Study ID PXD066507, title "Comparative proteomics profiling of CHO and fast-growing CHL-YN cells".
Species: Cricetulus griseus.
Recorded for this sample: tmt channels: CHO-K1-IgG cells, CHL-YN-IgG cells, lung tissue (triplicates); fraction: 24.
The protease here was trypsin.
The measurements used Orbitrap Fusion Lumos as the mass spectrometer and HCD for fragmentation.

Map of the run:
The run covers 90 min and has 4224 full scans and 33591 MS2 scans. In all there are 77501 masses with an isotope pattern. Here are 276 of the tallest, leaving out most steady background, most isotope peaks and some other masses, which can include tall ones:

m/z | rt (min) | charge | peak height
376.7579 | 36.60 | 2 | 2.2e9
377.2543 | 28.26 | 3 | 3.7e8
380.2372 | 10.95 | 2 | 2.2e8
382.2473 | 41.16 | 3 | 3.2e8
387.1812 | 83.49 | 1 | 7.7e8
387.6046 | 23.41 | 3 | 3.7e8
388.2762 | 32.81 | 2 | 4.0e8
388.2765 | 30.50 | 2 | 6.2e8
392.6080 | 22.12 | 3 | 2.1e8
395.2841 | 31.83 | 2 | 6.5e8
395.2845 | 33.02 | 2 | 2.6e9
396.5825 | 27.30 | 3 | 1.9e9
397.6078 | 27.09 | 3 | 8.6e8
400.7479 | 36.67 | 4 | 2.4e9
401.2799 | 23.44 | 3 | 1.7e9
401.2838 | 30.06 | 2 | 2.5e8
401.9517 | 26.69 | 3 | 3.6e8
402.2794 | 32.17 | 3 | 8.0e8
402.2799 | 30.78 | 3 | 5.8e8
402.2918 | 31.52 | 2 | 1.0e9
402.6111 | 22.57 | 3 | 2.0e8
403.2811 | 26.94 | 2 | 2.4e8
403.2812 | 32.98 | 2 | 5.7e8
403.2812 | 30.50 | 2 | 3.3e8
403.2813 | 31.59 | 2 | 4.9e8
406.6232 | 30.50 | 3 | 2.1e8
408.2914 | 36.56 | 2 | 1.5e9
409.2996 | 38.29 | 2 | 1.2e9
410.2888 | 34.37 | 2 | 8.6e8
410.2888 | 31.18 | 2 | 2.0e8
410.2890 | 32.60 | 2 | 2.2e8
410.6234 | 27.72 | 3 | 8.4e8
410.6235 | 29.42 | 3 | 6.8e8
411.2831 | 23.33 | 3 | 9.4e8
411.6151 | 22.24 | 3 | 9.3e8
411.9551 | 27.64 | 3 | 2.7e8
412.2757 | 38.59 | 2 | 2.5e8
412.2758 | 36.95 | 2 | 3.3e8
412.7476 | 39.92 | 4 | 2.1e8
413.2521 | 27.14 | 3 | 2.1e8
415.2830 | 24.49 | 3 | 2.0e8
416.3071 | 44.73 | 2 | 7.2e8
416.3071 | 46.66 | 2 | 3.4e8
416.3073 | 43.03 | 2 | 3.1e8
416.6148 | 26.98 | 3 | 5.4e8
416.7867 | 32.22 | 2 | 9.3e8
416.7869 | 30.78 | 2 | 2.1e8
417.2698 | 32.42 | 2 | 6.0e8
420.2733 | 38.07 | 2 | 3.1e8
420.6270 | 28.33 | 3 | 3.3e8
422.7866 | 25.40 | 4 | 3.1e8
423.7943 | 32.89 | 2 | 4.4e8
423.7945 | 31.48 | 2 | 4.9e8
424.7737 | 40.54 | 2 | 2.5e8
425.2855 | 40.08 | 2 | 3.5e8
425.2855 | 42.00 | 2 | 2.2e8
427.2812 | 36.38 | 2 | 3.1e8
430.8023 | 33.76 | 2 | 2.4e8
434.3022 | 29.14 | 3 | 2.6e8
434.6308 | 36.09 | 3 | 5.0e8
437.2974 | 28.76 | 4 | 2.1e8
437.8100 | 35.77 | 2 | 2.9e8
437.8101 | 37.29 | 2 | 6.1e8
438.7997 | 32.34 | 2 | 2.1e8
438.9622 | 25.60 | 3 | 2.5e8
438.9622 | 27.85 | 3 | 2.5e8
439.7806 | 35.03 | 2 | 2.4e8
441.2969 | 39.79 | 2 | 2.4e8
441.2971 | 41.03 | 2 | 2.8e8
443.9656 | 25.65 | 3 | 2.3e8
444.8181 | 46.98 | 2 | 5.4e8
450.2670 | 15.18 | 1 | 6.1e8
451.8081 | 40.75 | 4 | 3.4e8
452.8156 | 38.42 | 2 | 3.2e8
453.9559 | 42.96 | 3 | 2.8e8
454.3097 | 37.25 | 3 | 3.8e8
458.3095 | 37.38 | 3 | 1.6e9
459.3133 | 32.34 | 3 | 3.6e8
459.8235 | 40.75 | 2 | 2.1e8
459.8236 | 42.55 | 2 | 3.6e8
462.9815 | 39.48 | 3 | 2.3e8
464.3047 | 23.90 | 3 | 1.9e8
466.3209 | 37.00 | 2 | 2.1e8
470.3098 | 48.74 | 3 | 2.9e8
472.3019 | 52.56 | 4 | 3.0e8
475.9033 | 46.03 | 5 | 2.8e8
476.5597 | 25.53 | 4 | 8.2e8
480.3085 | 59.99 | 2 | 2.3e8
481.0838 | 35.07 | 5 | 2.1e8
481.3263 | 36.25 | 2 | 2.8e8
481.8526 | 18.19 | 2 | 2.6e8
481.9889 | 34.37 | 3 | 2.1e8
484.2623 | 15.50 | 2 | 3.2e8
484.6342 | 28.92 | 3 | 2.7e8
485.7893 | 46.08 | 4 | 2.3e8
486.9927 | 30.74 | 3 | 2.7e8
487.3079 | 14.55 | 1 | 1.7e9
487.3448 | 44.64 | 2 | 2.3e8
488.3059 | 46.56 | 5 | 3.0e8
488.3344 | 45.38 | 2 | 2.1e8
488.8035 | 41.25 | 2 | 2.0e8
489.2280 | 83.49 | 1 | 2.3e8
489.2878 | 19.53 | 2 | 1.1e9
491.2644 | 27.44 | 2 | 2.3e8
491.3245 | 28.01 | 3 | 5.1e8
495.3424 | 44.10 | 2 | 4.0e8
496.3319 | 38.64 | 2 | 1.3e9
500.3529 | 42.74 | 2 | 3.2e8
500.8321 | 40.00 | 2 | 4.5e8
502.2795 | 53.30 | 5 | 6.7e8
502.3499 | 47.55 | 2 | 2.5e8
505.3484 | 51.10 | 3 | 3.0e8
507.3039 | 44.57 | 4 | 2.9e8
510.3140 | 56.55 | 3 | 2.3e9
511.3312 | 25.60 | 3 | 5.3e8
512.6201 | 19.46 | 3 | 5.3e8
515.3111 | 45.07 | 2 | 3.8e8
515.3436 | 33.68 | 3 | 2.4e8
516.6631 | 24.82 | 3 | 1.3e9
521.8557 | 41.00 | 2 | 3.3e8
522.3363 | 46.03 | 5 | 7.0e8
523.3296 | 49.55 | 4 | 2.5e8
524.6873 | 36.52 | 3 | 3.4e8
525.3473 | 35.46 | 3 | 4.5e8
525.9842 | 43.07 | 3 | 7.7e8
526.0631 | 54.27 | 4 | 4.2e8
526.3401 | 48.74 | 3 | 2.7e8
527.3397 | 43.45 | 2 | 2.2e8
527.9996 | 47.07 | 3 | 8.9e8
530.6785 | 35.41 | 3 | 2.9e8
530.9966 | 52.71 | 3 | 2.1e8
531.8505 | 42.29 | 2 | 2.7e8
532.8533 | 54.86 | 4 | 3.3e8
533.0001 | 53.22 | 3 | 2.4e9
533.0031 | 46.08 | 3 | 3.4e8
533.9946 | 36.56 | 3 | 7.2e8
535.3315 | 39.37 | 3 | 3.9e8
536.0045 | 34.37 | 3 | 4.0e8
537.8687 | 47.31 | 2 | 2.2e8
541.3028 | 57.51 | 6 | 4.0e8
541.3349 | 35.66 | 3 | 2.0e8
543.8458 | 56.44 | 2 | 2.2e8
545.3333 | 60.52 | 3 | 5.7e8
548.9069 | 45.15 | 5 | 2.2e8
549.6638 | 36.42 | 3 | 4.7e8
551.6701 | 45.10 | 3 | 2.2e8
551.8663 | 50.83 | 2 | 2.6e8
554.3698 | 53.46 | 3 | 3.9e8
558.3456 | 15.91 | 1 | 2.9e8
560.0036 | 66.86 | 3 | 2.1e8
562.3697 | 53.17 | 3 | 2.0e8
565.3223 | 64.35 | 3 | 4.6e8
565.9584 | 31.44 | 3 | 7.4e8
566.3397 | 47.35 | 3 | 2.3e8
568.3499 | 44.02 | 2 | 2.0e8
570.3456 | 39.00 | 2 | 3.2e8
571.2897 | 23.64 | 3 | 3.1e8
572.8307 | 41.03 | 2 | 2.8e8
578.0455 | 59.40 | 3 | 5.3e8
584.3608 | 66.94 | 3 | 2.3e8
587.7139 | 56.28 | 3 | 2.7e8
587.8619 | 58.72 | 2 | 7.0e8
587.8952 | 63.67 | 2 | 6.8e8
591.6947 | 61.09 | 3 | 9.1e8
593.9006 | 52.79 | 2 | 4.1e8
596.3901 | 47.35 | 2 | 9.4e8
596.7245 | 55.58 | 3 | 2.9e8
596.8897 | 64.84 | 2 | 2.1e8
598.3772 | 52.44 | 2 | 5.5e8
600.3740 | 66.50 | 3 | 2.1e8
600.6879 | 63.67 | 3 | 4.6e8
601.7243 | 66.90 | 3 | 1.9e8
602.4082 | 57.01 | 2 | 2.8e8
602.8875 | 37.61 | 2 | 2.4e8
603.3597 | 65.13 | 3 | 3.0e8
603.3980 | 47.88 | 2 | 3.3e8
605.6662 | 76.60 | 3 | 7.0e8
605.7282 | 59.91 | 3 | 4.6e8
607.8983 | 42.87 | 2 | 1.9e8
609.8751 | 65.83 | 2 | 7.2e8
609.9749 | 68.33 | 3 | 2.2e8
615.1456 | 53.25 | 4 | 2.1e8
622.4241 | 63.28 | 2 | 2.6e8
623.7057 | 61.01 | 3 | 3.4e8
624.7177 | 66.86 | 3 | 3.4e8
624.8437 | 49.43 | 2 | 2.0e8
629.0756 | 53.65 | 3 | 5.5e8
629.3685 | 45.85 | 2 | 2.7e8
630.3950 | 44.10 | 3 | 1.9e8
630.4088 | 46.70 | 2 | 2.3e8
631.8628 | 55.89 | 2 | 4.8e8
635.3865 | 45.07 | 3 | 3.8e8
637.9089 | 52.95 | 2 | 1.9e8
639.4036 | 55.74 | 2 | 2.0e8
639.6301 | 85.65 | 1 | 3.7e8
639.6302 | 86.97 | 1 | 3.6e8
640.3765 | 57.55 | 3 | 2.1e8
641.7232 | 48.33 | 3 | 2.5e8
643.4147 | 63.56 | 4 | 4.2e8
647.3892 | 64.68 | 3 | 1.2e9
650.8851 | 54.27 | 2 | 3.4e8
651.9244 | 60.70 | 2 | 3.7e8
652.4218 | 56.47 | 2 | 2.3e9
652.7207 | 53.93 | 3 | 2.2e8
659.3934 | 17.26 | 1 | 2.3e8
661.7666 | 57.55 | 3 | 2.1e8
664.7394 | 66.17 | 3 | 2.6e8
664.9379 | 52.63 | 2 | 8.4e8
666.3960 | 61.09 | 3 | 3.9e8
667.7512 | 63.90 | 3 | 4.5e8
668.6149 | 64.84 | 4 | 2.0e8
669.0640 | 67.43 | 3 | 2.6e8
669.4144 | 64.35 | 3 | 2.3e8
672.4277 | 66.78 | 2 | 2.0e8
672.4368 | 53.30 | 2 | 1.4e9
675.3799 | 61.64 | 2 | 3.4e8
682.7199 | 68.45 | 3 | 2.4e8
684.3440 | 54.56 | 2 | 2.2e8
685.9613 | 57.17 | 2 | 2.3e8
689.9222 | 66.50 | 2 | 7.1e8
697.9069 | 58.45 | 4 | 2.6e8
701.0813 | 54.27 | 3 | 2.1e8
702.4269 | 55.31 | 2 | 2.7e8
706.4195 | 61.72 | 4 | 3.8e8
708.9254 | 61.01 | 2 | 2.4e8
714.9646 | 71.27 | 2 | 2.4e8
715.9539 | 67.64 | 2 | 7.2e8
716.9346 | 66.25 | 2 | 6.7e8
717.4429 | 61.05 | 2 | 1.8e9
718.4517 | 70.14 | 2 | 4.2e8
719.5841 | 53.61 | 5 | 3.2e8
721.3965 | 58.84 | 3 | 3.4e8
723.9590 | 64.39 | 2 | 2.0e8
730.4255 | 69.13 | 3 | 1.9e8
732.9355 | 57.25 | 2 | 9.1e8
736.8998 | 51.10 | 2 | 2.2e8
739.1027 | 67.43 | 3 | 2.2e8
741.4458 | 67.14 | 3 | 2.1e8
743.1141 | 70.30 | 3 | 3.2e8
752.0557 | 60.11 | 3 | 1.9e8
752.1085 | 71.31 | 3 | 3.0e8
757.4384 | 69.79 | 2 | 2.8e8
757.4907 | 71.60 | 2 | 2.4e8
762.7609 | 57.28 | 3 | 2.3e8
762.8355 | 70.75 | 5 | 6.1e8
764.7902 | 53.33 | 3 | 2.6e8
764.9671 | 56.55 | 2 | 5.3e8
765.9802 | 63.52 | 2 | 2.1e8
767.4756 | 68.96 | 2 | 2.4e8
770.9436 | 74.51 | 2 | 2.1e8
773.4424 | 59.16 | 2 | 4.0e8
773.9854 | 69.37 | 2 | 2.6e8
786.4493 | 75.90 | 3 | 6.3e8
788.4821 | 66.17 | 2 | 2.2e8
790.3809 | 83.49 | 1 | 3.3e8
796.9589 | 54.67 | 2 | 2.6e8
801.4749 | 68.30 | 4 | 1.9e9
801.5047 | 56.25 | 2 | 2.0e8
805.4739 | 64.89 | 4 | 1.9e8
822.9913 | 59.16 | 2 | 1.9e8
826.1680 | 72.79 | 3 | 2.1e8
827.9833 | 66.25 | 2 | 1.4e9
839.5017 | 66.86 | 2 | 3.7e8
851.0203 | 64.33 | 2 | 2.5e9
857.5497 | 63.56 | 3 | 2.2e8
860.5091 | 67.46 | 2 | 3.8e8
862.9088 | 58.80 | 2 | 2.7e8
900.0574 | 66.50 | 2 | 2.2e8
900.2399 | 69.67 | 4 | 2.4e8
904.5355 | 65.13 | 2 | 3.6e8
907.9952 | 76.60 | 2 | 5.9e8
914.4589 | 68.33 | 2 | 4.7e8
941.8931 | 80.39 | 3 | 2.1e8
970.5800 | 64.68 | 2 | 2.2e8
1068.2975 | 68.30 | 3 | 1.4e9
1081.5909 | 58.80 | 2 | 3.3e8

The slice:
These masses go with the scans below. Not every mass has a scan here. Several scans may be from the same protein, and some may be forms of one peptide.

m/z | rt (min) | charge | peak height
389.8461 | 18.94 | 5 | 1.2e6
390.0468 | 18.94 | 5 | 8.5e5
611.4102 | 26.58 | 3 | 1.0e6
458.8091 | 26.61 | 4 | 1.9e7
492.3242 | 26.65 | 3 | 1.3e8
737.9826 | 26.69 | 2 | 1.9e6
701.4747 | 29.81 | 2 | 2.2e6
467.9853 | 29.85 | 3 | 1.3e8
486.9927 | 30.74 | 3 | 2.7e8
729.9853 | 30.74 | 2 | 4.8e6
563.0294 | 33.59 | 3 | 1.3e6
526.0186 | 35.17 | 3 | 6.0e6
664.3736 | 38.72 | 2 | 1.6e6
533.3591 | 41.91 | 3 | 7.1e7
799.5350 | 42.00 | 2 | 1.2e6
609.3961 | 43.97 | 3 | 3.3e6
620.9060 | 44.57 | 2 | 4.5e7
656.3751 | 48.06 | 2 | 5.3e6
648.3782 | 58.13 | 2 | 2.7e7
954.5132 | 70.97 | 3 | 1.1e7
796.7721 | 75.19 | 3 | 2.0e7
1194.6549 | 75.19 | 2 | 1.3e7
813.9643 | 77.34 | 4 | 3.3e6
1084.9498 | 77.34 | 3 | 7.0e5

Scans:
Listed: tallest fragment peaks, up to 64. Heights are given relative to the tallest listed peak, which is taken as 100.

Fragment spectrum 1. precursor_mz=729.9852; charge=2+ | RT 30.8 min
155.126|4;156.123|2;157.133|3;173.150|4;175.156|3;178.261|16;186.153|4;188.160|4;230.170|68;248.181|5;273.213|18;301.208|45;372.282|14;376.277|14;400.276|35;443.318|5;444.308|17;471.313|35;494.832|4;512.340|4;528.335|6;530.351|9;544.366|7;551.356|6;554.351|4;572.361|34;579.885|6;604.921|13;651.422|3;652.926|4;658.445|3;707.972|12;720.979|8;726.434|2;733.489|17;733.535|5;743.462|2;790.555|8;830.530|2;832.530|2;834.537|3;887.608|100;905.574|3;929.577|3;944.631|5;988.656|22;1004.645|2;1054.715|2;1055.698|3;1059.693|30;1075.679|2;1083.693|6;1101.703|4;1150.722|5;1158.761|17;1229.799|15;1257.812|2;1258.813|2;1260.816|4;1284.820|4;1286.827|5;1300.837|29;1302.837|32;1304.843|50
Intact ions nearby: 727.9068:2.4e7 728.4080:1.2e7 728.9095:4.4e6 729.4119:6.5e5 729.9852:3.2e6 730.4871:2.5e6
Proposed sequence: [TMT6plex]-AVATPGK[TMT6plex]K[TMT6plex]
Assignment confidence: 99%
Protein: Nucleolin (Ncl, A0A8C2QPD9)
Peak annotations: 887.608 is y4 | 230.170 is whole tag | 301.208 is b1 | 471.313 is b3 | 400.276 is b2 | 572.361 is b4 | 1059.693 is y6 | 988.656 is y5 | 273.213 is a1 | 1158.761 is y7 | 444.308 is y4^2 | 376.277 is y1 | 372.282 is a2 | 530.351 is y6^2 | 790.555 is y3 | 720.979 is parent-18^2 | 544.366 is a4 | 1083.693 is b7 | 579.885 is y7^2 | 733.535 is y2 | 443.318 is a3 | 494.832 is y5^2 | 554.351 is b4-18 | 512.340 is int. PGK[TMT6plex] | 1055.698 is a7 | 726.434 is b6

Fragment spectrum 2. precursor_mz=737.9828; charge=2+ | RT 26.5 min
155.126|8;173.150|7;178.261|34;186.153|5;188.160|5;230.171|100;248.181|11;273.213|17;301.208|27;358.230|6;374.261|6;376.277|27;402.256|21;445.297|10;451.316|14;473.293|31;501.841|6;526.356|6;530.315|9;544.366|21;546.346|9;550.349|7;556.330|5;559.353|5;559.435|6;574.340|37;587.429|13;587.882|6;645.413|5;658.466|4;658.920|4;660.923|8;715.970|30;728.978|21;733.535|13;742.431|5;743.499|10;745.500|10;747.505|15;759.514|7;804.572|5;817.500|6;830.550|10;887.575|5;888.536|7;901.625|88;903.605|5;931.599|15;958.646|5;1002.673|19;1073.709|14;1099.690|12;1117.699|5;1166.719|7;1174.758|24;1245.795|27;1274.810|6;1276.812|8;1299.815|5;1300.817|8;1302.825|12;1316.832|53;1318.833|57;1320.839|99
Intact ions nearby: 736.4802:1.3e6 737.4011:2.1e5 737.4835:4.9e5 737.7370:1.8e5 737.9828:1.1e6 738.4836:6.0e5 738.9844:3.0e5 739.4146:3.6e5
Proposed sequence: [TMT6plex]-ATATPAK[TMT6plex]K[TMT6plex]
Assignment confidence: 99%
Protein: Nucleolin (Ncl, A0A8C2QPD9)
Peak annotations: 230.171 is whole tag | 901.625 is y4 | 574.340 is b4 | 473.293 is b3 | 301.208 is b1 | 376.277 is y1 | 1174.758 is y7 | 728.978 is parent-18^2 | 402.256 is b2 | 1002.673 is y5 | 273.213 is a1 | 1073.709 is y6 | 451.316 is y4^2 | 733.535 is y2 | 1099.690 is b7 | 445.297 is a3 | 546.346 is a4 | 550.349 is b7^2 | 501.841 is y5^2 | 374.261 is a2 | 587.882 is y7^2 | 526.356 is int. PAK[TMT6plex] | 742.431 is b6 | 804.572 is y3 | 556.330 is b4-18

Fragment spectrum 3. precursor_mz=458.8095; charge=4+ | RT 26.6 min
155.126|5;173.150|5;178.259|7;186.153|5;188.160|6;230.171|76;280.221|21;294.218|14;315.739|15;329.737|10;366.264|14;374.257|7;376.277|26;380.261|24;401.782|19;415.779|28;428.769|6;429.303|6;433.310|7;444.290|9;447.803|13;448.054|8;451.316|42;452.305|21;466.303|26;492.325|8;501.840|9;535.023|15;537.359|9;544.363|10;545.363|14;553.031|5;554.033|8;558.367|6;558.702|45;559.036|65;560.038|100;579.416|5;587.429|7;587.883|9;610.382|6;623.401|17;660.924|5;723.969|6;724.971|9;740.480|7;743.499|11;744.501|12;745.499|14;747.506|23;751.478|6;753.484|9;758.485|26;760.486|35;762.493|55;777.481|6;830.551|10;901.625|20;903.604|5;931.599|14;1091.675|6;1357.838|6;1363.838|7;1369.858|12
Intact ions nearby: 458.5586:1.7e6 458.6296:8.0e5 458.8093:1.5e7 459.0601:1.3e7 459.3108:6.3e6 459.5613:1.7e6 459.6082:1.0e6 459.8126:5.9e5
Compared with scan 2, this peptide measures about 357.26 Da heavier. The peaks in common include scan 2's y1, y4, y4^2, y5^2 and y7^2. Moved by the same mass: that scan's b3 to 830.551 (b4 here), b4 to 931.599 (b5 here).
Proposed sequence: [TMT6plex]-K[TMT6plex]ATATPAK[TMT6plex]K[TMT6plex]
Assignment confidence: 99%
Protein: Nucleolin (Ncl, A0A8C2QPD9)
Peak annotations: 230.171 is whole tag | 451.316 is y4^2 | 415.779 is b4^2 | 466.303 is b5^2 | 376.277 is y1 | 380.261 is b3^2 | 901.625 is y4 | 623.401 is y8^2 | 294.218 is b1^2 | 931.599 is b5 | 830.551 is b4 | 329.737 is b2^2 | 537.359 is y6^2 | 501.840 is y5^2 | 587.883 is y7^2 | 587.429 is b1 | 903.604 is a5

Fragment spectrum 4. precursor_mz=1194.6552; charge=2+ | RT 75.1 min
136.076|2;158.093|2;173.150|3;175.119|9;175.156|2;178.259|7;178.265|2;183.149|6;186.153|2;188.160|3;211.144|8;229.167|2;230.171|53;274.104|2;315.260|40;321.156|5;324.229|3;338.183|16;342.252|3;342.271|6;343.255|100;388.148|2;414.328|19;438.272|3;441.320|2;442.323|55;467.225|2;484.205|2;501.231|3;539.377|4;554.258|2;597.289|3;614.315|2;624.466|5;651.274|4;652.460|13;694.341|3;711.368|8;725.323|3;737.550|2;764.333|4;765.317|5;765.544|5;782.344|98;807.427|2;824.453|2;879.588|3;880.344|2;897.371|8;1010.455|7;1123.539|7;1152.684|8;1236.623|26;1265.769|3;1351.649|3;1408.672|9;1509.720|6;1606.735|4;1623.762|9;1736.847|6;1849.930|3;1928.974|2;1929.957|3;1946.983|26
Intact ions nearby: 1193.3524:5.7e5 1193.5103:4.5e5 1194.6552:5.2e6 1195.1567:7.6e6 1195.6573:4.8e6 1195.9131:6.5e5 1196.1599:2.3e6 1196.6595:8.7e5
Proposed sequence: [TMT6plex]-LVPLLNTGDIIIDGGNSEYR
Assignment confidence: 99%
Protein: 6-phosphogluconate dehydrogenase, decarboxylating (Pgd, A0A8C2LHM0)
Peak annotations: 343.255 is b1 | 782.344 is y7 | 442.323 is b2 | 230.171 is whole tag | 315.260 is a1 | 1946.983 is y18 | 1236.623 is y11 | 414.328 is a2 | 338.183 is y2 | 652.460 is b4 | 1623.762 is y15 | 175.119 is y1 | 1408.672 is y13 | 1152.684 is b9 | 897.371 is y8 | 211.144 is int. PL | 1123.539 is y10 | 1010.455 is y9 | 1736.847 is y16 | 183.149 is int. PL-28 | 1509.720 is y14 | 624.466 is a4 | 765.544 is b5 | 765.317 is y7-17 | 321.156 is y2-17 | 539.377 is b3 | 764.333 is y7-18 | 1606.735 is y15-17 | 651.274 is y5-17 | 879.588 is b6 | 1929.957 is y18-17 | 438.272 is int. PLLN | 324.229 is int. PLL | 725.323 is y6 | 1351.649 is y12 | 1265.769 is b10 | 1849.930 is y17 | 880.344 is y8-17 | 388.148 is int. NTGD | 554.258 is y4 | 158.093 is y1-17 | 1928.974 is y18-18 | 737.550 is a5 | 274.104 is int. TGD | 467.225 is y3 | 136.076 is imm. Y

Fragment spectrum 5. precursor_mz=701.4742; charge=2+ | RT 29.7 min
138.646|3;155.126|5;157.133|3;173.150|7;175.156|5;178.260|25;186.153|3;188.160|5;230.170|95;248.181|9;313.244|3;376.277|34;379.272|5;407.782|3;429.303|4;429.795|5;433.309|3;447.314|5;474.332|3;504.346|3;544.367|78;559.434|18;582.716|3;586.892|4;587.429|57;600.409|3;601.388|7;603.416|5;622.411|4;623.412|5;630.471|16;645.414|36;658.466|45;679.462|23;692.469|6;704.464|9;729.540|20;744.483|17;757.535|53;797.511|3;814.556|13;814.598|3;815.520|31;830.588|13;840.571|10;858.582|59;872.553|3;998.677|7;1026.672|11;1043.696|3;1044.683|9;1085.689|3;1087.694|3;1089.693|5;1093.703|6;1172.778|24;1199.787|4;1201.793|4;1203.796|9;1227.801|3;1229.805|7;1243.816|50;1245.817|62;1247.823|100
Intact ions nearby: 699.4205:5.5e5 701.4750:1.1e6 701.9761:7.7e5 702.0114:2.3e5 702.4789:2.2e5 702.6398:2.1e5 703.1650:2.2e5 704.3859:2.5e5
Proposed sequence: [TMT6plex]-K[TMT6plex]AVTPAK[TMT6plex]
Assignment confidence: 99%
Protein: Nucleolin (Ncl, A0A8C2QPD9)
Peak annotations: 230.170 is whole tag | 544.367 is y3 | 858.582 is b4 | 587.429 is b1 | 757.535 is b3 | 658.466 is b2 | 645.414 is y4 | 376.277 is y1 | 815.520 is y6 | 729.540 is a3 | 559.434 is a1 | 744.483 is y5 | 630.471 is a2 | 830.588 is a4 | 1026.672 is b6 | 840.571 is b4-18 | 998.677 is a6 | 692.469 is parent-18^2 | 429.795 is b4^2 | 447.314 is y2 | 429.303 is y2-18 | 797.511 is y6-18

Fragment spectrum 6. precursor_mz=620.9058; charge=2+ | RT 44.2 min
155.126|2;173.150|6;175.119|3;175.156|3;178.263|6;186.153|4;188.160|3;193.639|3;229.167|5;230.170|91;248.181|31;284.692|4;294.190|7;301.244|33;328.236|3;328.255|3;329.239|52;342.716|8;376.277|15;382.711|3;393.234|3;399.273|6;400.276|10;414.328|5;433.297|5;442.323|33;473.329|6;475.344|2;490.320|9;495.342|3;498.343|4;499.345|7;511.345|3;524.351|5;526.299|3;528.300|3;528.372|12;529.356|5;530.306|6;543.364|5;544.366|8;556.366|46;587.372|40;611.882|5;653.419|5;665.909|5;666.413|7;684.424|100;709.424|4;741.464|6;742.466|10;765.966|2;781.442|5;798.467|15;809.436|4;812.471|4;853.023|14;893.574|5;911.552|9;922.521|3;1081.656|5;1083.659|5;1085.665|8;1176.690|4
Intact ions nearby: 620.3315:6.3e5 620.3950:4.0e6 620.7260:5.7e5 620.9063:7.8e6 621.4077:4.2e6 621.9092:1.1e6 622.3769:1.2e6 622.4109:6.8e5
Proposed sequence: [TMT6plex]-VAVPTPAK[TMT6plex]
Assignment confidence: 90%
Protein: Nucleolin (Ncl, A0A8C2QPD9)
Peak annotations: 230.170 is whole tag | 329.239 is b1 | 301.244 is a1 | 376.277 is y1 | 742.466 is y5 | 400.276 is b2 | 544.366 is y3 | 499.345 is b3

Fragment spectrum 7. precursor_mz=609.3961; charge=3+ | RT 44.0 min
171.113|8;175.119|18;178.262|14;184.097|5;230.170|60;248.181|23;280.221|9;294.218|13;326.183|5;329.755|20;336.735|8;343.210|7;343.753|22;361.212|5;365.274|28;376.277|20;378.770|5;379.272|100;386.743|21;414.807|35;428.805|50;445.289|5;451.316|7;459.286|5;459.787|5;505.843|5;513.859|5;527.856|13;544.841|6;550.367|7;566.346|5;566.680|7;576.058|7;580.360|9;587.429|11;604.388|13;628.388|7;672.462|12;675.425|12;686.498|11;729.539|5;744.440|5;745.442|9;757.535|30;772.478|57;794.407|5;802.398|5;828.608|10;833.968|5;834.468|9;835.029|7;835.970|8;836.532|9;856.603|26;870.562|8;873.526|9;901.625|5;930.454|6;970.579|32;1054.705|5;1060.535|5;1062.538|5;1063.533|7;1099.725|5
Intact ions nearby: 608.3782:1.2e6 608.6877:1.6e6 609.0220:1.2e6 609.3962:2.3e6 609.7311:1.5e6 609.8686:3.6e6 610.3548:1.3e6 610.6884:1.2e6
Proposed sequence: [TMT6plex]-K[TMT6plex]VAVPTPAK[Succinyl]K[TMT6plex]
Assignment confidence: 90%
Protein: Nucleolin (Ncl, A0A8C2QPD9)
Peak annotations: 379.272 is b3^2 | 230.170 is whole tag | 772.478 is y4 | 428.805 is b4^2 | 970.579 is y6 | 757.535 is b3 | 856.603 is b4 | 343.753 is b2^2 | 386.743 is y4^2 | 376.277 is y1 | 294.218 is b1^2 | 527.856 is b6^2 | 604.388 is y2 | 675.425 is y3 | 587.429 is b1 | 686.498 is b2 | 828.608 is a4 | 873.526 is y5 | 171.113 is int. VA | 729.539 is a3 | 1054.705 is b6

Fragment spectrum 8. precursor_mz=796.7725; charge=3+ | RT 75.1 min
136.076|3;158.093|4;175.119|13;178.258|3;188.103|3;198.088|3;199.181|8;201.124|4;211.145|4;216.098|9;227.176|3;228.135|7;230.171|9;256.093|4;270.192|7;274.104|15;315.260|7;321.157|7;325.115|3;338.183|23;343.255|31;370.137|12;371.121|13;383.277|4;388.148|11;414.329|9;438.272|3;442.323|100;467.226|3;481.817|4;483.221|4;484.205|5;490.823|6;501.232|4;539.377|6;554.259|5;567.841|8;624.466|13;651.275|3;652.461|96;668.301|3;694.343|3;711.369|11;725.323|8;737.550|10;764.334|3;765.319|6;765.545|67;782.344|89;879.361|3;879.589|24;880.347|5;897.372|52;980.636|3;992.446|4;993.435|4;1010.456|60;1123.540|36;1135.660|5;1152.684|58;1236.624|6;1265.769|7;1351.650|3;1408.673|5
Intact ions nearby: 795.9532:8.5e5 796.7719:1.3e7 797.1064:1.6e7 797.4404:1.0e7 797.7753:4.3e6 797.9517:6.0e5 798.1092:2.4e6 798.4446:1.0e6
Same neutral mass as scan 4, at another charge and at about the same time. The peaks in common include scan 4's y6, y7, y8, y9, y10, y11, y12 and y13.
Proposed sequence: [TMT6plex]-LVPLLNTGDIIIDGGNSEYR
Assignment confidence: 99%
Protein: 6-phosphogluconate dehydrogenase, decarboxylating (Pgd, A0A8C2LHM0)
Peak annotations: 442.323 is b2 | 652.461 is b4 | 782.344 is y7 | 765.545 is b5 | 1010.456 is y9 | 1152.684 is b9 | 897.372 is y8 | 1123.540 is y10 | 343.255 is b1 | 879.589 is b6 | 338.183 is y2 | 274.104 is int. TGD | 175.119 is y1 | 624.466 is a4 | 388.148 is int. NTGD | 737.550 is a5 | 230.171 is whole tag | 216.098 is int. NT | 414.329 is a2 | 725.323 is y6 | 199.181 is int. LL-28 | 228.135 is int. LN | 315.260 is a1 | 321.157 is y2-17 | 1265.769 is b10 | 539.377 is b3 | 1236.624 is y11 | 765.319 is y7-17 | 880.347 is y8-17 | 1135.660 is b9-17 | 1408.673 is y13 | 554.259 is y4 | 992.446 is y9-18 | 211.145 is int. PL | 993.435 is y9-17 | 158.093 is y1-17 | 256.093 is int. TGD-18 | 198.088 is int. NT-18 | 438.272 is int. PLLN | 188.103 is int. NT-28 | 651.275 is y5-17 | 1351.650 is y12 | 668.301 is y5 | 879.361 is y8-18 | 980.636 is b7 | 764.334 is y7-18 | 227.176 is int. LL | 136.076 is imm. Y | 467.226 is y3

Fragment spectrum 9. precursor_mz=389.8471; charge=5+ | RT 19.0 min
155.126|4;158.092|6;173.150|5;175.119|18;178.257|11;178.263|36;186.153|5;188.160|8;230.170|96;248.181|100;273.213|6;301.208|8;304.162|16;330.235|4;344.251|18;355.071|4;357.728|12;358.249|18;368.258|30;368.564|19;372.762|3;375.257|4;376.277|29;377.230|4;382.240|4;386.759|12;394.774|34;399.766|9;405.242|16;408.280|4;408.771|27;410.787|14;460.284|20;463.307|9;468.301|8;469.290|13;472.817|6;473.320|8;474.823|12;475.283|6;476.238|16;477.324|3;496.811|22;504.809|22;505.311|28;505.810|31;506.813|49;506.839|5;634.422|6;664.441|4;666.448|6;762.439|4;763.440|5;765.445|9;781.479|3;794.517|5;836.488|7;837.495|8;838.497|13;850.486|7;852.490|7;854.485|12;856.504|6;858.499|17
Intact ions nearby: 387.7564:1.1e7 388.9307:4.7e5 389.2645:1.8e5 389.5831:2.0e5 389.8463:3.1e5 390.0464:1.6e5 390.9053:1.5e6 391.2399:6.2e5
Proposed sequence: [TMT6plex]-AGK[TMT6plex]THGDSK[TMT6plex]K[TMT6plex]
Assignment confidence: 90%
Protein: Nucleolin (Ncl, A0A8C2QPD9)
Peak annotations: 230.170 is whole tag | 505.810 is b6^2 | 376.277 is y1 | 408.771 is b4^2 | 496.811 is y5^2 | 358.249 is b3^2 | 410.787 is y3^2 | 399.766 is b4-18^2 | 468.301 is y4^2 | 301.208 is b1 | 273.213 is a1 | 377.230 is y6^3 | 330.235 is a2

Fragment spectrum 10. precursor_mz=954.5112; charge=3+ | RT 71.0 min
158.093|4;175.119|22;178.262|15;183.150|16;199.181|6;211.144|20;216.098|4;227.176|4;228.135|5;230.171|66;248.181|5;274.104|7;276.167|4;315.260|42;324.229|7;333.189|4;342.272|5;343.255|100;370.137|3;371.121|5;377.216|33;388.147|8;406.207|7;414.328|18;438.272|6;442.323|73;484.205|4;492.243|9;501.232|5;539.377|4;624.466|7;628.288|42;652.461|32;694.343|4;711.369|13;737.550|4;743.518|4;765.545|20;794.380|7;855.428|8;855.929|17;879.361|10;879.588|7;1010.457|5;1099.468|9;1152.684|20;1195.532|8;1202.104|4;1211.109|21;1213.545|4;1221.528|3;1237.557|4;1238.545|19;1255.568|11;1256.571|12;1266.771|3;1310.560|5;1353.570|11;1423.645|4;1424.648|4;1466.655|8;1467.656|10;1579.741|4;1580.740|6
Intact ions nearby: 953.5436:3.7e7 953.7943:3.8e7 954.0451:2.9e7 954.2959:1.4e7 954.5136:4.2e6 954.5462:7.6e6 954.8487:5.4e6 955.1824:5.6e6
Compared with scan 4, this peptide measures about 473.22 Da heavier. The peaks in common include that scan's b1, b2, b3, b4, b5, b6, b9 and y1. Shifted by that mass: that scan's y7 to 1255.568 (y11 here).
Proposed sequence: [TMT6plex]-LVPLLNTGDIIIDGGNSEYRDTTR
Assignment confidence: 99%
Protein: 6-phosphogluconate dehydrogenase, decarboxylating (Pgd, A0A8C2LHM0)
Peak annotations: 343.255 is b1 | 442.323 is b2 | 230.171 is whole tag | 628.288 is y11^2 | 315.260 is a1 | 377.216 is y3 | 652.461 is b4 | 175.119 is y1 | 211.144 is int. PL | 1152.684 is b9 | 765.545 is b5 | 1238.545 is y11-17 | 414.328 is a2 | 183.150 is int. PL-28 | 1256.571 is y11 isotope | 1255.568 is y11 | 1353.570 is y12-17 | 1467.656 is y13-17 isotope | 492.243 is y4 | 388.147 is int. NTGD | 1466.655 is y13-17 | 855.428 is y15^2 | 324.229 is int. PLL | 794.380 is y6-17 | 274.104 is int. TGD | 879.588 is b6 | 624.466 is a4 | 406.207 is y6^2 | 199.181 is int. LL-28 | 438.272 is int. PLLN | 1580.740 is y14-17 isotope | 1010.457 is y8-17 | 228.135 is int. LN | 1237.557 is y11-18 | 1579.741 is y14-17 | 276.167 is y2 | 737.550 is a5 | 216.098 is int. NT | 227.176 is int. LL | 1202.104 is y22-17^2 | 158.093 is y1-17 | 539.377 is b3

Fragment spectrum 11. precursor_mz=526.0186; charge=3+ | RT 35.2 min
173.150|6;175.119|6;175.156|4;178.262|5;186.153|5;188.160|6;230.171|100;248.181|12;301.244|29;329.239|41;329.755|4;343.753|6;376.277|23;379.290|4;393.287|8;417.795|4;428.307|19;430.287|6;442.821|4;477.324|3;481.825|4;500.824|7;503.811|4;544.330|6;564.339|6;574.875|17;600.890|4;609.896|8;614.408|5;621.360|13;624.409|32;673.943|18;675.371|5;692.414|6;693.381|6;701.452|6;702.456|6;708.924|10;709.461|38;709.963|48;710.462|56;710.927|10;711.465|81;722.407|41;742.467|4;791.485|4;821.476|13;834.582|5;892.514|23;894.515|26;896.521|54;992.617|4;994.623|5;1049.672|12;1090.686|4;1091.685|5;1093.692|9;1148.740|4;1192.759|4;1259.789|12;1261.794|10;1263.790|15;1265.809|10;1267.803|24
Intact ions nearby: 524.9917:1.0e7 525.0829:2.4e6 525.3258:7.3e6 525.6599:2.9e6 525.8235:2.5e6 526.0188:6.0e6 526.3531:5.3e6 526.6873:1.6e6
Proposed sequence: [TMT6plex]-VVVSQTK[TMT6plex]K[TMT6plex]
Assignment confidence: 99%
Protein: Nucleolin (Ncl, A0A8C2QPD9)
Peak annotations: 230.171 is whole tag | 329.239 is b1 | 624.409 is y7^2 | 301.244 is a1 | 376.277 is y1 | 428.307 is b2 | 574.875 is y6^2 | 1049.672 is y5 | 834.582 is y3 | 614.408 is b4 | 1148.740 is y6 | 600.890 is b7^2 | 742.467 is b5 | 417.795 is y3^2 | 481.825 is y4^2

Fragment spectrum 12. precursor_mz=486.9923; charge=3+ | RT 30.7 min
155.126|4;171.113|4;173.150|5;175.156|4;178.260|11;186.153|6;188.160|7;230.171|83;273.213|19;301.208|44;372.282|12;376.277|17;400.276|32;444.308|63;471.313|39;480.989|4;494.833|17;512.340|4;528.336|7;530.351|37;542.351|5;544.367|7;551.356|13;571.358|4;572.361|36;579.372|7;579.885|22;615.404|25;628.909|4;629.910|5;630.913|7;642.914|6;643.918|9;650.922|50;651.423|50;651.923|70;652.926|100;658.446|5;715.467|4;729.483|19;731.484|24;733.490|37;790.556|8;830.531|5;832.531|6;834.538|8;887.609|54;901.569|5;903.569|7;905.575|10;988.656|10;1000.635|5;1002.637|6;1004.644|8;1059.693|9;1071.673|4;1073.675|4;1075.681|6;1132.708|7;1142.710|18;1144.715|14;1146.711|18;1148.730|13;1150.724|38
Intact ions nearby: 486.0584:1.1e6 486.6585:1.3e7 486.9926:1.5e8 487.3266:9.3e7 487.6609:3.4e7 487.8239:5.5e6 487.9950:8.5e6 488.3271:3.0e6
Same neutral mass as scan 1, in a different charge state and at about the same time. The peaks in common include that scan's y3, y4, y4^2, y5, y5^2, y6, y6^2 and y7^2.
Proposed sequence: [TMT6plex]-AVATPGK[TMT6plex]K[TMT6plex]
Assignment confidence: 99%
Protein: Nucleolin (Ncl, A0A8C2QPD9)
Peak annotations: 230.171 is whole tag | 444.308 is y4^2 | 887.609 is y4 | 301.208 is b1 | 471.313 is b3 | 530.351 is y6^2 | 572.361 is b4 | 400.276 is b2 | 579.885 is y7^2 | 273.213 is a1 | 376.277 is y1 | 494.833 is y5^2 | 372.282 is a2 | 988.656 is y5 | 1059.693 is y6 | 790.556 is y3 | 544.367 is a4 | 542.351 is b7^2 | 480.989 is parent-18^3 | 512.340 is int. PGK[TMT6plex]

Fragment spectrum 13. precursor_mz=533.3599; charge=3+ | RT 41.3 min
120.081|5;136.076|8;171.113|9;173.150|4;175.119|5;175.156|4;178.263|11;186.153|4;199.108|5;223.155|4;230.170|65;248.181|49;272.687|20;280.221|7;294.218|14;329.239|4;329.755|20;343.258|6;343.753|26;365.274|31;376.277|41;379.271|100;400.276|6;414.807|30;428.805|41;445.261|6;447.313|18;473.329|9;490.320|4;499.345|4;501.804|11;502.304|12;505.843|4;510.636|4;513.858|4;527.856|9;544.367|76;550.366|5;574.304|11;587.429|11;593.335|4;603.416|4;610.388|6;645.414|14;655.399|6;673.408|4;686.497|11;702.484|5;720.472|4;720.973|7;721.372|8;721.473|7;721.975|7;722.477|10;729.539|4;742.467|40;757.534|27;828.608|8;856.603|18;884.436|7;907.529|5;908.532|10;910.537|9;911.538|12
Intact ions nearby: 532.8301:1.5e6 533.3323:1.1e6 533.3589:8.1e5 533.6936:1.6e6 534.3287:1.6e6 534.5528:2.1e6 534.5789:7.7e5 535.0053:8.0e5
Compared with scan 6, this peptide measures about 357.26 Da heavier. The peaks in common include scan 6's y1, y3 and y5. Moved by the same mass: scan 6's b1 to 686.497 (b2 here), b2 to 757.534 (b3 here), b3 to 856.603 (b4 here).
Proposed sequence: [TMT6plex]-K[TMT6plex]VAVPTPAK[TMT6plex]
Assignment confidence: 99%
Protein: Nucleolin (Ncl, A0A8C2QPD9)
Peak annotations: 379.271 is b3^2 | 544.367 is y3 | 230.170 is whole tag | 376.277 is y1 | 428.805 is b4^2 | 742.467 is y5 | 757.534 is b3 | 343.753 is b2^2 | 272.687 is y3^2 | 447.313 is y2 | 856.603 is b4 | 645.414 is y4 | 294.218 is b1^2 | 587.429 is b1 | 686.497 is b2 | 171.113 is int. VA | 527.856 is b6^2 | 828.608 is a4 | 199.108 is int. PT | 729.539 is a3

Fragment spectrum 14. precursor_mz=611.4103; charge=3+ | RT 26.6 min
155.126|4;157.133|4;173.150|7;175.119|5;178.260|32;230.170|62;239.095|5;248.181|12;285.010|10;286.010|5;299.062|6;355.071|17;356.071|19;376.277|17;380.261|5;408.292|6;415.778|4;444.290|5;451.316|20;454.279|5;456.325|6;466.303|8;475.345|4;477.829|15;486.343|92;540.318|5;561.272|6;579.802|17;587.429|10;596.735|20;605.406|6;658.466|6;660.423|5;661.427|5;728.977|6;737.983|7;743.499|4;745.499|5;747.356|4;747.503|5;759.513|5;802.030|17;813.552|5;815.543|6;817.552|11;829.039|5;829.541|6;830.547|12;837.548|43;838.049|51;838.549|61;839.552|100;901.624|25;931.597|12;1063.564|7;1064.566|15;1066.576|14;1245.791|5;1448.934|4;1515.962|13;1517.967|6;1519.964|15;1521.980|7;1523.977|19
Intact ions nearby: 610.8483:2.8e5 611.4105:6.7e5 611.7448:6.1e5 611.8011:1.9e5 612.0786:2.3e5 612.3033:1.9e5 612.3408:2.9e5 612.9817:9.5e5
The same neutral mass as scan 3, at another charge and at about the same time. Shared peaks include scan 3's b3^2, b4, b4^2, b5, b5^2, y1, y4 and y4^2.
Proposed sequence: [TMT6plex]-K[TMT6plex]ATATPAK[TMT6plex]K[TMT6plex]
Assignment confidence: 90%
Protein: Nucleolin (Ncl, A0A8C2QPD9)
Peak annotations: 230.170 is whole tag | 901.624 is y4 | 451.316 is y4^2 | 376.277 is y1 | 830.547 is b4 | 931.597 is b5 | 587.429 is b1 | 466.303 is b5^2 | 728.977 is b8^2 | 658.466 is b2 | 605.406 is parent-18^3 | 1245.791 is y8 | 380.261 is b3^2 | 759.513 is b3 | 415.778 is b4^2

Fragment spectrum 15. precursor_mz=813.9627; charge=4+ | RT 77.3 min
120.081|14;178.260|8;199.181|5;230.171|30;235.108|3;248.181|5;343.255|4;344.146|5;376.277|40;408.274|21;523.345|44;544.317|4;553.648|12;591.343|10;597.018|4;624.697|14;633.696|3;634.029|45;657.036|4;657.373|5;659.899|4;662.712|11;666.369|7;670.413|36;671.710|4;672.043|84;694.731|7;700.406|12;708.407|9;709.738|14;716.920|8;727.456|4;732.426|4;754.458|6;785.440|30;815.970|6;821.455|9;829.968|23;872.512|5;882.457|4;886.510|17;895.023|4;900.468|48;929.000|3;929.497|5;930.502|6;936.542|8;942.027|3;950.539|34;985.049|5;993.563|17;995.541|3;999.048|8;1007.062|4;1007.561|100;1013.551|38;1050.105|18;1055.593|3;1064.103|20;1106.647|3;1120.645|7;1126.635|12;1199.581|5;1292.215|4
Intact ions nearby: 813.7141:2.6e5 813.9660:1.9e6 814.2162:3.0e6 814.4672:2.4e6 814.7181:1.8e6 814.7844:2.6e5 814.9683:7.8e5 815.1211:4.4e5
Proposed sequence: [TMT6plex]-IK[TMT6plex]DAFERNPELQNLLLDDFFK[TMT6plex]
Assignment confidence: 99%
Protein: 6-phosphogluconate dehydrogenase, decarboxylating (Pgd, A0A8C2LHM0)
Peak annotations: 1007.561 is b13^2 | 672.043 is b13^3 | 900.468 is y5 | 634.029 is b12^3 | 523.345 is y2 | 376.277 is y1 | 1013.551 is y6 | 670.413 is y3 | 950.539 is b12^2 | 230.171 is whole tag | 785.440 is y4 | 829.968 is b10^2 | 408.274 is b3^2 | 1064.103 is b14^2 | 886.510 is b11^2 | 709.738 is b14^3 | 120.081 is imm. F | 1126.635 is y7 | 553.648 is b10^3 | 591.343 is b11^3 | 821.455 is b10-17^2 | 708.407 is b8-17^2 | 999.048 is b13-17^2 | 716.920 is b8^2 | 1120.645 is b15^2 | 344.146 is int. LDD | 1292.215 is b18^2 | 659.899 is b7^2 | 882.457 is y5-18 | 343.255 is b1 | 942.027 is b12-17^2 | 1055.593 is b14-17^2 | 995.541 is y6-18

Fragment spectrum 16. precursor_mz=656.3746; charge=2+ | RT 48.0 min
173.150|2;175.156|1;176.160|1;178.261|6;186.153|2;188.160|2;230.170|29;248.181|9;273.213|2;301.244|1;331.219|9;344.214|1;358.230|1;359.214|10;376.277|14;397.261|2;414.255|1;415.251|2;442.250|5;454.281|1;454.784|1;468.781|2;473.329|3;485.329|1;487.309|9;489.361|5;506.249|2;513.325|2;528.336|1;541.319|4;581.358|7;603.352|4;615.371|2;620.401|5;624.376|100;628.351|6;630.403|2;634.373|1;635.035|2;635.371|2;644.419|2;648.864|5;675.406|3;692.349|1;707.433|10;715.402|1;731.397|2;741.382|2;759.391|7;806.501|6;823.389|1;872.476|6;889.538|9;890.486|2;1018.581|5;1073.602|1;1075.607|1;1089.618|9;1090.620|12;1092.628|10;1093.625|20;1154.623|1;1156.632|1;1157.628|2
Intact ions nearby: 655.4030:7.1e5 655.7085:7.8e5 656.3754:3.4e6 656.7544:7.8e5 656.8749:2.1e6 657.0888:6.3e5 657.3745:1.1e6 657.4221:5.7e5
Proposed sequence: [TMT6plex]-EM[Oxidation]VSMLK[TMT6plex]
Assignment confidence: 99%
Protein: 6-phosphogluconate dehydrogenase, decarboxylating (Pgd, A0A8C2LHM0)
Peak annotations: 624.376 is parent-64^2 | 230.170 is whole tag | 376.277 is y1 | 707.433 is y4 | 359.214 is b1 | 889.538 is y6-64 | 331.219 is a1 | 759.391 is b5-64 | 872.476 is b6-64 | 628.351 is b4-64 | 806.501 is y5 | 442.250 is b2-64 | 489.361 is y2 | 620.401 is y3 | 541.319 is b3-64 | 506.249 is b2 | 692.349 is b4 | 823.389 is b5

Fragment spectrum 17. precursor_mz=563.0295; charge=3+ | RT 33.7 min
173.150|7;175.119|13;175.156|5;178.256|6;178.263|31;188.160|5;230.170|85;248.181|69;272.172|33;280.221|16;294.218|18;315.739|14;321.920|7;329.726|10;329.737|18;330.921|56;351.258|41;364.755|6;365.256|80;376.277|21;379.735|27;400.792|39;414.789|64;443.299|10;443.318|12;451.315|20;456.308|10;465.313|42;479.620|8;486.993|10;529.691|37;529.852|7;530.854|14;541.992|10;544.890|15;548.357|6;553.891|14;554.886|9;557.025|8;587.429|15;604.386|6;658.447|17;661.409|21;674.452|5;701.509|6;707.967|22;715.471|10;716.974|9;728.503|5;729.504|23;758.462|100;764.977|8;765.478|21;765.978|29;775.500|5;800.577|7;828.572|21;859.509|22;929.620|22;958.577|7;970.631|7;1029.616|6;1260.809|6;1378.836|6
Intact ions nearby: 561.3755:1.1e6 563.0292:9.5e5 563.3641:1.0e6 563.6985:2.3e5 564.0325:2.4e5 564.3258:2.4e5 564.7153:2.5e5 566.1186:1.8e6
Proposed sequence: [TMT6plex]-K[TMT6plex]AAVTPGK[Succinyl]K[TMT6plex]
Assignment confidence: 90%
Protein: Nucleolin (Ncl, A0A8C2QPD9)
Peak annotations: 758.462 is y4 | 230.170 is whole tag | 365.256 is b3^2 | 414.789 is b4^2 | 465.313 is b5^2 | 379.735 is y4^2 | 729.504 is b3 | 859.509 is y5 | 929.620 is b5 | 376.277 is y1 | 828.572 is b4 | 661.409 is y3 | 294.218 is b1^2 | 329.737 is b2^2 | 587.429 is b1 | 456.308 is b5-18^2 | 557.025 is parent-18^3 | 800.577 is a4 | 958.577 is y6 | 604.386 is y2 | 701.509 is a3 | 1029.616 is y7

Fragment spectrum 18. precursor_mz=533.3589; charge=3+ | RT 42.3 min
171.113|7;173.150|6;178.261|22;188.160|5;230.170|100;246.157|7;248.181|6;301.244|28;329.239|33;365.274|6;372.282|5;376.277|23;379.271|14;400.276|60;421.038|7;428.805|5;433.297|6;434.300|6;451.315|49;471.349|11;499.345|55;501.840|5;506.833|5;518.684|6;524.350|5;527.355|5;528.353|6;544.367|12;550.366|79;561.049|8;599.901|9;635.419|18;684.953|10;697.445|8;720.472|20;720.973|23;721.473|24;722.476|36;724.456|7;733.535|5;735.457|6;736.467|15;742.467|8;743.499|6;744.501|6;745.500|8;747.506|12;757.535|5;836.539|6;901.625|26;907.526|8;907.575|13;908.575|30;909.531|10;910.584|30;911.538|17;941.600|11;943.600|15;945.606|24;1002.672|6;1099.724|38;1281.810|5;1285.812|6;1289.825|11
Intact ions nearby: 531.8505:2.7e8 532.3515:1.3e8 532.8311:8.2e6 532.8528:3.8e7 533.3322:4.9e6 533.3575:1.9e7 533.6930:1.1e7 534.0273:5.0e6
Against scan 6, the neutral mass is about 357.26 Da heavier. Recurring here: scan 6's b1, b2, b3 and y1. Moved by the same mass: scan 6's y3 to 901.625 (y4 here), y5 to 1099.724 (y6 here).
Proposed sequence: [TMT6plex]-VAVPTPAK[TMT6plex]K[TMT6plex]
Assignment confidence: 99%
Protein: Nucleolin (Ncl, A0A8C2QPD9)
Peak annotations: 230.170 is whole tag | 550.366 is y6^2 | 400.276 is b2 | 499.345 is b3 | 451.315 is y4^2 | 1099.724 is y6 | 329.239 is b1 | 301.244 is a1 | 901.625 is y4 | 376.277 is y1 | 635.419 is y8^2 | 471.349 is a3 | 599.901 is y7^2 | 697.445 is b5 | 724.456 is int. PTPAK[TMT6plex] | 171.113 is int. AV | 1002.672 is y5 | 372.282 is a2 | 501.840 is y5^2 | 733.535 is y2 | 527.355 is parent-18^3

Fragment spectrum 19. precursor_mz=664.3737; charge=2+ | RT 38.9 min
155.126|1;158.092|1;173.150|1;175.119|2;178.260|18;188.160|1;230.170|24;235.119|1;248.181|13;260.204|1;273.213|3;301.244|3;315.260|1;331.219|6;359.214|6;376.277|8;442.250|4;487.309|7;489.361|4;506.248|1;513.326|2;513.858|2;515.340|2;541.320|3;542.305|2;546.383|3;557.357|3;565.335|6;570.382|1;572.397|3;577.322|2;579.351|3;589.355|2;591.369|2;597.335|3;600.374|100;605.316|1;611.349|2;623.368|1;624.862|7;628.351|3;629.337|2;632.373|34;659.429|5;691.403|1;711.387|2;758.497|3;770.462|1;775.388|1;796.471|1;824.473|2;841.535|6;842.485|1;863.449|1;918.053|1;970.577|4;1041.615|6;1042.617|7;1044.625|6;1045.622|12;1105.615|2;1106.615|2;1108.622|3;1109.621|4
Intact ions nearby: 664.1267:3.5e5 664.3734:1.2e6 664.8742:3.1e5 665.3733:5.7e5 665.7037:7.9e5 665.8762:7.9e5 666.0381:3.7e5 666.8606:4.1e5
Against scan 16, this peptide measures about 16.00 Da heavier. Recurring here: scan 16's b1, b2, y1 and y2.
Proposed sequence: [TMT6plex]-EM[Oxidation]VSM[Oxidation]LK[TMT6plex]
Assignment confidence: 90%
Protein: 6-phosphogluconate dehydrogenase, decarboxylating (Pgd, A0A8C2LHM0)
Peak annotations: 632.373 is parent-64^2 | 230.170 is whole tag | 376.277 is y1 | 359.214 is b1 | 331.219 is a1 | 659.429 is y4-64 | 489.361 is y2 | 442.250 is b2-64 | 541.320 is b3-64 | 572.397 is y3-64 | 628.351 is b4-64 | 758.497 is y5-64 | 577.322 is a3 | 506.248 is b2 | 775.388 is b5-64 | 605.316 is b3

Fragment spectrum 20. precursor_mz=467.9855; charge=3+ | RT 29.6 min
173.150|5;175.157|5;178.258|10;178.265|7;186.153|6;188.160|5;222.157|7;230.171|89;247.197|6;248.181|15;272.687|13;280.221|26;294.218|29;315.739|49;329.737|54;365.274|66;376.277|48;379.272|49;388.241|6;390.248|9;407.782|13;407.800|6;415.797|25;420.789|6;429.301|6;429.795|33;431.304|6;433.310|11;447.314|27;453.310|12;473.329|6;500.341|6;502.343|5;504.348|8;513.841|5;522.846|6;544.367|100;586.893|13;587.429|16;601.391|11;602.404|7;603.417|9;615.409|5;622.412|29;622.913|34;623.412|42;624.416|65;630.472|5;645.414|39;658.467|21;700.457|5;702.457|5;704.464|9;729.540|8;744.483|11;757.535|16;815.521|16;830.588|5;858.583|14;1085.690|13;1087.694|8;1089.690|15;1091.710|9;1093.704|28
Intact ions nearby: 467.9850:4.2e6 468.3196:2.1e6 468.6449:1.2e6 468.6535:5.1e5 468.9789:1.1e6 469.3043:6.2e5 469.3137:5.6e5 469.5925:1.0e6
The same neutral mass as scan 5, at another charge and at about the same time. Recurring here: scan 5's b4, b4^2, y1, y2, y3, y4, y5 and y6.
Proposed sequence: [TMT6plex]-K[TMT6plex]AVTPAK[TMT6plex]
Assignment confidence: 99%
Protein: Nucleolin (Ncl, A0A8C2QPD9)
Peak annotations: 544.367 is y3 | 230.171 is whole tag | 329.737 is b2^2 | 379.272 is b3^2 | 376.277 is y1 | 645.414 is y4 | 429.795 is b4^2 | 294.218 is b1^2 | 447.314 is y2 | 658.467 is b2 | 757.535 is b3 | 587.429 is b1 | 815.521 is y6 | 858.583 is b4 | 272.687 is y3^2 | 744.483 is y5 | 729.540 is a3 | 420.789 is b4-18^2 | 429.301 is y2-18 | 630.472 is a2 | 513.841 is b6^2 | 830.588 is a4

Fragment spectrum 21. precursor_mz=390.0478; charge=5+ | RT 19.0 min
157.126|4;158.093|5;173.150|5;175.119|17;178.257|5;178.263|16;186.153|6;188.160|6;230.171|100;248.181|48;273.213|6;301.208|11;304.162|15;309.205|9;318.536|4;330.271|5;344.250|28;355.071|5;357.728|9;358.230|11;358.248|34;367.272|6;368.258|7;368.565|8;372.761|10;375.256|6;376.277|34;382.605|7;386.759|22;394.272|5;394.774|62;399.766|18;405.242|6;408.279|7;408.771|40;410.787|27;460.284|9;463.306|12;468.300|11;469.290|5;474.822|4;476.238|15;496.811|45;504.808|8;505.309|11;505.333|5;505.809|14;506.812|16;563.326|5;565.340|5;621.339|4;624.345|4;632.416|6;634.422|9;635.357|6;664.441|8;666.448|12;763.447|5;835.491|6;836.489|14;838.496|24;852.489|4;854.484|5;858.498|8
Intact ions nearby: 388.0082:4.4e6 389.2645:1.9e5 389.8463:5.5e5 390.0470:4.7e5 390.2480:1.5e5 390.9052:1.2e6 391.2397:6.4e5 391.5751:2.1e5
Proposed sequence: [TMT6plex]-AGK[TMT6plex]THGDSK[TMT6plex]K[TMT6plex] at M+1
Assignment confidence: 99%
Protein: Nucleolin (Ncl, A0A8C2QPD9)
Peak annotations: 230.171 is whole tag | 496.811 is y5^2 | 408.771 is b4^2 | 376.277 is y1 | 358.248 is b3^2 | 410.787 is y3^2 | 399.766 is b4-18^2 | 505.809 is b6^2 | 358.230 is b2 | 468.300 is y4^2 | 301.208 is b1 | 273.213 is a1 | 367.272 is y2^2 | 565.340 is y6^2 | 563.326 is b7^2 | 318.536 is b5^3

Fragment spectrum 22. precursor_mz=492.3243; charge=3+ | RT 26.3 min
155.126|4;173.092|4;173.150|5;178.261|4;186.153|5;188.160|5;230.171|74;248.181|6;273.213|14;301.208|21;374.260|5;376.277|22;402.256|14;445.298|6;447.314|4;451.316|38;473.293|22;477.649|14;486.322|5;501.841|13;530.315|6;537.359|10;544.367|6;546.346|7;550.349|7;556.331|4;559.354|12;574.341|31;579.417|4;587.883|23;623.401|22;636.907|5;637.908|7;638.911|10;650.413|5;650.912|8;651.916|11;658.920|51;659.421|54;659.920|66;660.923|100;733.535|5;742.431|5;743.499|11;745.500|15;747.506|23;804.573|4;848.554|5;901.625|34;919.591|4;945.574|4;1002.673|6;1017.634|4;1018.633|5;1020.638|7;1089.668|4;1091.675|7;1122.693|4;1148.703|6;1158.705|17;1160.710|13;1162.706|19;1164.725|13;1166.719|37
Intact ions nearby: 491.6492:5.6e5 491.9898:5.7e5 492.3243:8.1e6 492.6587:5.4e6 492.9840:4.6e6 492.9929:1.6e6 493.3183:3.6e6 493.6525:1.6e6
Same neutral mass as scan 2, at another charge and at about the same time. Recurring here: that scan's y1, y2, y3, y4, y4^2, y5, y5^2 and y7^2.
Proposed sequence: [TMT6plex]-ATATPAK[TMT6plex]K[TMT6plex]
Assignment confidence: 99%
Protein: Nucleolin (Ncl, A0A8C2QPD9)
Peak annotations: 230.171 is whole tag | 451.316 is y4^2 | 901.625 is y4 | 574.341 is b4 | 587.883 is y7^2 | 473.293 is b3 | 376.277 is y1 | 301.208 is b1 | 402.256 is b2 | 273.213 is a1 | 501.841 is y5^2 | 537.359 is y6^2 | 546.346 is a4 | 550.349 is b7^2 | 1002.673 is y5 | 445.298 is a3 | 733.535 is y2 | 742.431 is b6 | 374.260 is a2 | 486.322 is parent-18^3 | 804.573 is y3 | 556.331 is b4-18

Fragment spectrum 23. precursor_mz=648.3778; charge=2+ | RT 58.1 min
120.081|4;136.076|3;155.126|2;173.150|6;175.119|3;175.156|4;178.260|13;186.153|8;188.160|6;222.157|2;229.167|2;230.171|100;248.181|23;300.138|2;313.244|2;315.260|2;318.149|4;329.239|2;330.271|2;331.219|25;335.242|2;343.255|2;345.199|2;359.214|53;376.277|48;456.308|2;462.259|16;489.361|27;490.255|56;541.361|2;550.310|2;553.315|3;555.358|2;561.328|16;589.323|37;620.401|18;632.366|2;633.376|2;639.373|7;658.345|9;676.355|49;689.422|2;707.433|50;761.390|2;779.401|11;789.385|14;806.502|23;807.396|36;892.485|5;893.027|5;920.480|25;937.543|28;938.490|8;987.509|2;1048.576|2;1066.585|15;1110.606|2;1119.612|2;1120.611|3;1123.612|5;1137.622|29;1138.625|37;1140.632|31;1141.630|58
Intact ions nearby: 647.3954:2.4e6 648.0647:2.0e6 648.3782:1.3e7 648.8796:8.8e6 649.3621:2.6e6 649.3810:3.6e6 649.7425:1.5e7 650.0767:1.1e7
Relative to scan 16, the neutral mass is about 15.99 Da lighter. Recurring here: scan 16's b1, y1, y2, y3, y4 and y5. Moved by the same mass: that scan's b2 to 490.255, b4 to 676.355, b5 to 807.396.
Proposed sequence: [TMT6plex]-EMVSMLK[TMT6plex]
Assignment confidence: 99%
Protein: 6-phosphogluconate dehydrogenase, decarboxylating (Pgd, A0A8C2LHM0)
Peak annotations: 230.171 is whole tag | 490.255 is b2 | 359.214 is b1 | 707.433 is y4 | 676.355 is b4 | 376.277 is y1 | 589.323 is b3 | 807.396 is b5 | 937.543 is y6 | 489.361 is y2 | 331.219 is a1 | 920.480 is b6 | 806.502 is y5 | 620.401 is y3 | 462.259 is a2 | 561.328 is a3 | 789.385 is b5-18 | 779.401 is a5 | 658.345 is b4-18 | 639.373 is parent-18^2 | 892.485 is a6 | 318.149 is int. MVS | 300.138 is int. MVS-18 | 689.422 is y4-18

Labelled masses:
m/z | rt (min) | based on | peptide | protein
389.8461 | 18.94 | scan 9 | [TMT6plex]-AGK[TMT6plex]THGDSK[TMT6plex]K[TMT6plex] | Ncl
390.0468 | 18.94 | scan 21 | [TMT6plex]-AGK[TMT6plex]THGDSK[TMT6plex]K[TMT6plex] at M+1 | Ncl
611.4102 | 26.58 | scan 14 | [TMT6plex]-K[TMT6plex]ATATPAK[TMT6plex]K[TMT6plex] | Ncl
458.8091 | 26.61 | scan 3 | [TMT6plex]-K[TMT6plex]ATATPAK[TMT6plex]K[TMT6plex] | Ncl
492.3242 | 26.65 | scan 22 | [TMT6plex]-ATATPAK[TMT6plex]K[TMT6plex] | Ncl
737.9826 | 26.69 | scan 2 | [TMT6plex]-ATATPAK[TMT6plex]K[TMT6plex] | Ncl
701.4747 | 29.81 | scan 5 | [TMT6plex]-K[TMT6plex]AVTPAK[TMT6plex] | Ncl
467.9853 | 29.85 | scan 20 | [TMT6plex]-K[TMT6plex]AVTPAK[TMT6plex] | Ncl
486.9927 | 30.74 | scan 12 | [TMT6plex]-AVATPGK[TMT6plex]K[TMT6plex] | Ncl
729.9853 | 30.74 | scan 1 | [TMT6plex]-AVATPGK[TMT6plex]K[TMT6plex] | Ncl
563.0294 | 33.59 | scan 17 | [TMT6plex]-K[TMT6plex]AAVTPGK[Succinyl]K[TMT6plex] | Ncl
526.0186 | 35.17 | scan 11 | [TMT6plex]-VVVSQTK[TMT6plex]K[TMT6plex] | Ncl
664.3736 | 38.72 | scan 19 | [TMT6plex]-EM[Oxidation]VSM[Oxidation]LK[TMT6plex] | Pgd
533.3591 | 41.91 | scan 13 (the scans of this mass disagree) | [TMT6plex]-K[TMT6plex]VAVPTPAK[TMT6plex] | Ncl
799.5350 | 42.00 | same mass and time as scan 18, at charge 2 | [TMT6plex]-VAVPTPAK[TMT6plex]K[TMT6plex] | Ncl
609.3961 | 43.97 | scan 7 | [TMT6plex]-K[TMT6plex]VAVPTPAK[Succinyl]K[TMT6plex] | Ncl
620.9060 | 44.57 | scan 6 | [TMT6plex]-VAVPTPAK[TMT6plex] | Ncl
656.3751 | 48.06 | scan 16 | [TMT6plex]-EM[Oxidation]VSMLK[TMT6plex] | Pgd
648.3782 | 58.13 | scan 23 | [TMT6plex]-EMVSMLK[TMT6plex] | Pgd
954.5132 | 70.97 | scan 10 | [TMT6plex]-LVPLLNTGDIIIDGGNSEYRDTTR | Pgd
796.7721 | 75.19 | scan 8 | [TMT6plex]-LVPLLNTGDIIIDGGNSEYR | Pgd
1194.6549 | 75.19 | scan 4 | [TMT6plex]-LVPLLNTGDIIIDGGNSEYR | Pgd
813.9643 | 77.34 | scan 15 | [TMT6plex]-IK[TMT6plex]DAFERNPELQNLLLDDFFK[TMT6plex] | Pgd
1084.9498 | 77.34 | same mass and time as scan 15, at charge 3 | [TMT6plex]-IK[TMT6plex]DAFERNPELQNLLLDDFFK[TMT6plex] | Pgd

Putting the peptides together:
- Scans 1, 2, 3, 5, 6, 7, 9, 11, 12, 13, 14, 17, 18, 20, 21 and 22: 11 peptides of Nucleolin (Ncl, A0A8C2QPD9). These scans cover residues 7-16, 55-88 and 96-110 of its 715 residues.
- Scans 4, 8, 10, 15, 16, 19 and 23: 4 peptides of 6-phosphogluconate dehydrogenase, decarboxylating (Pgd, A0A8C2LHM0). These scans cover residues 60-66, 88-111 and 376-396 of its 483 residues.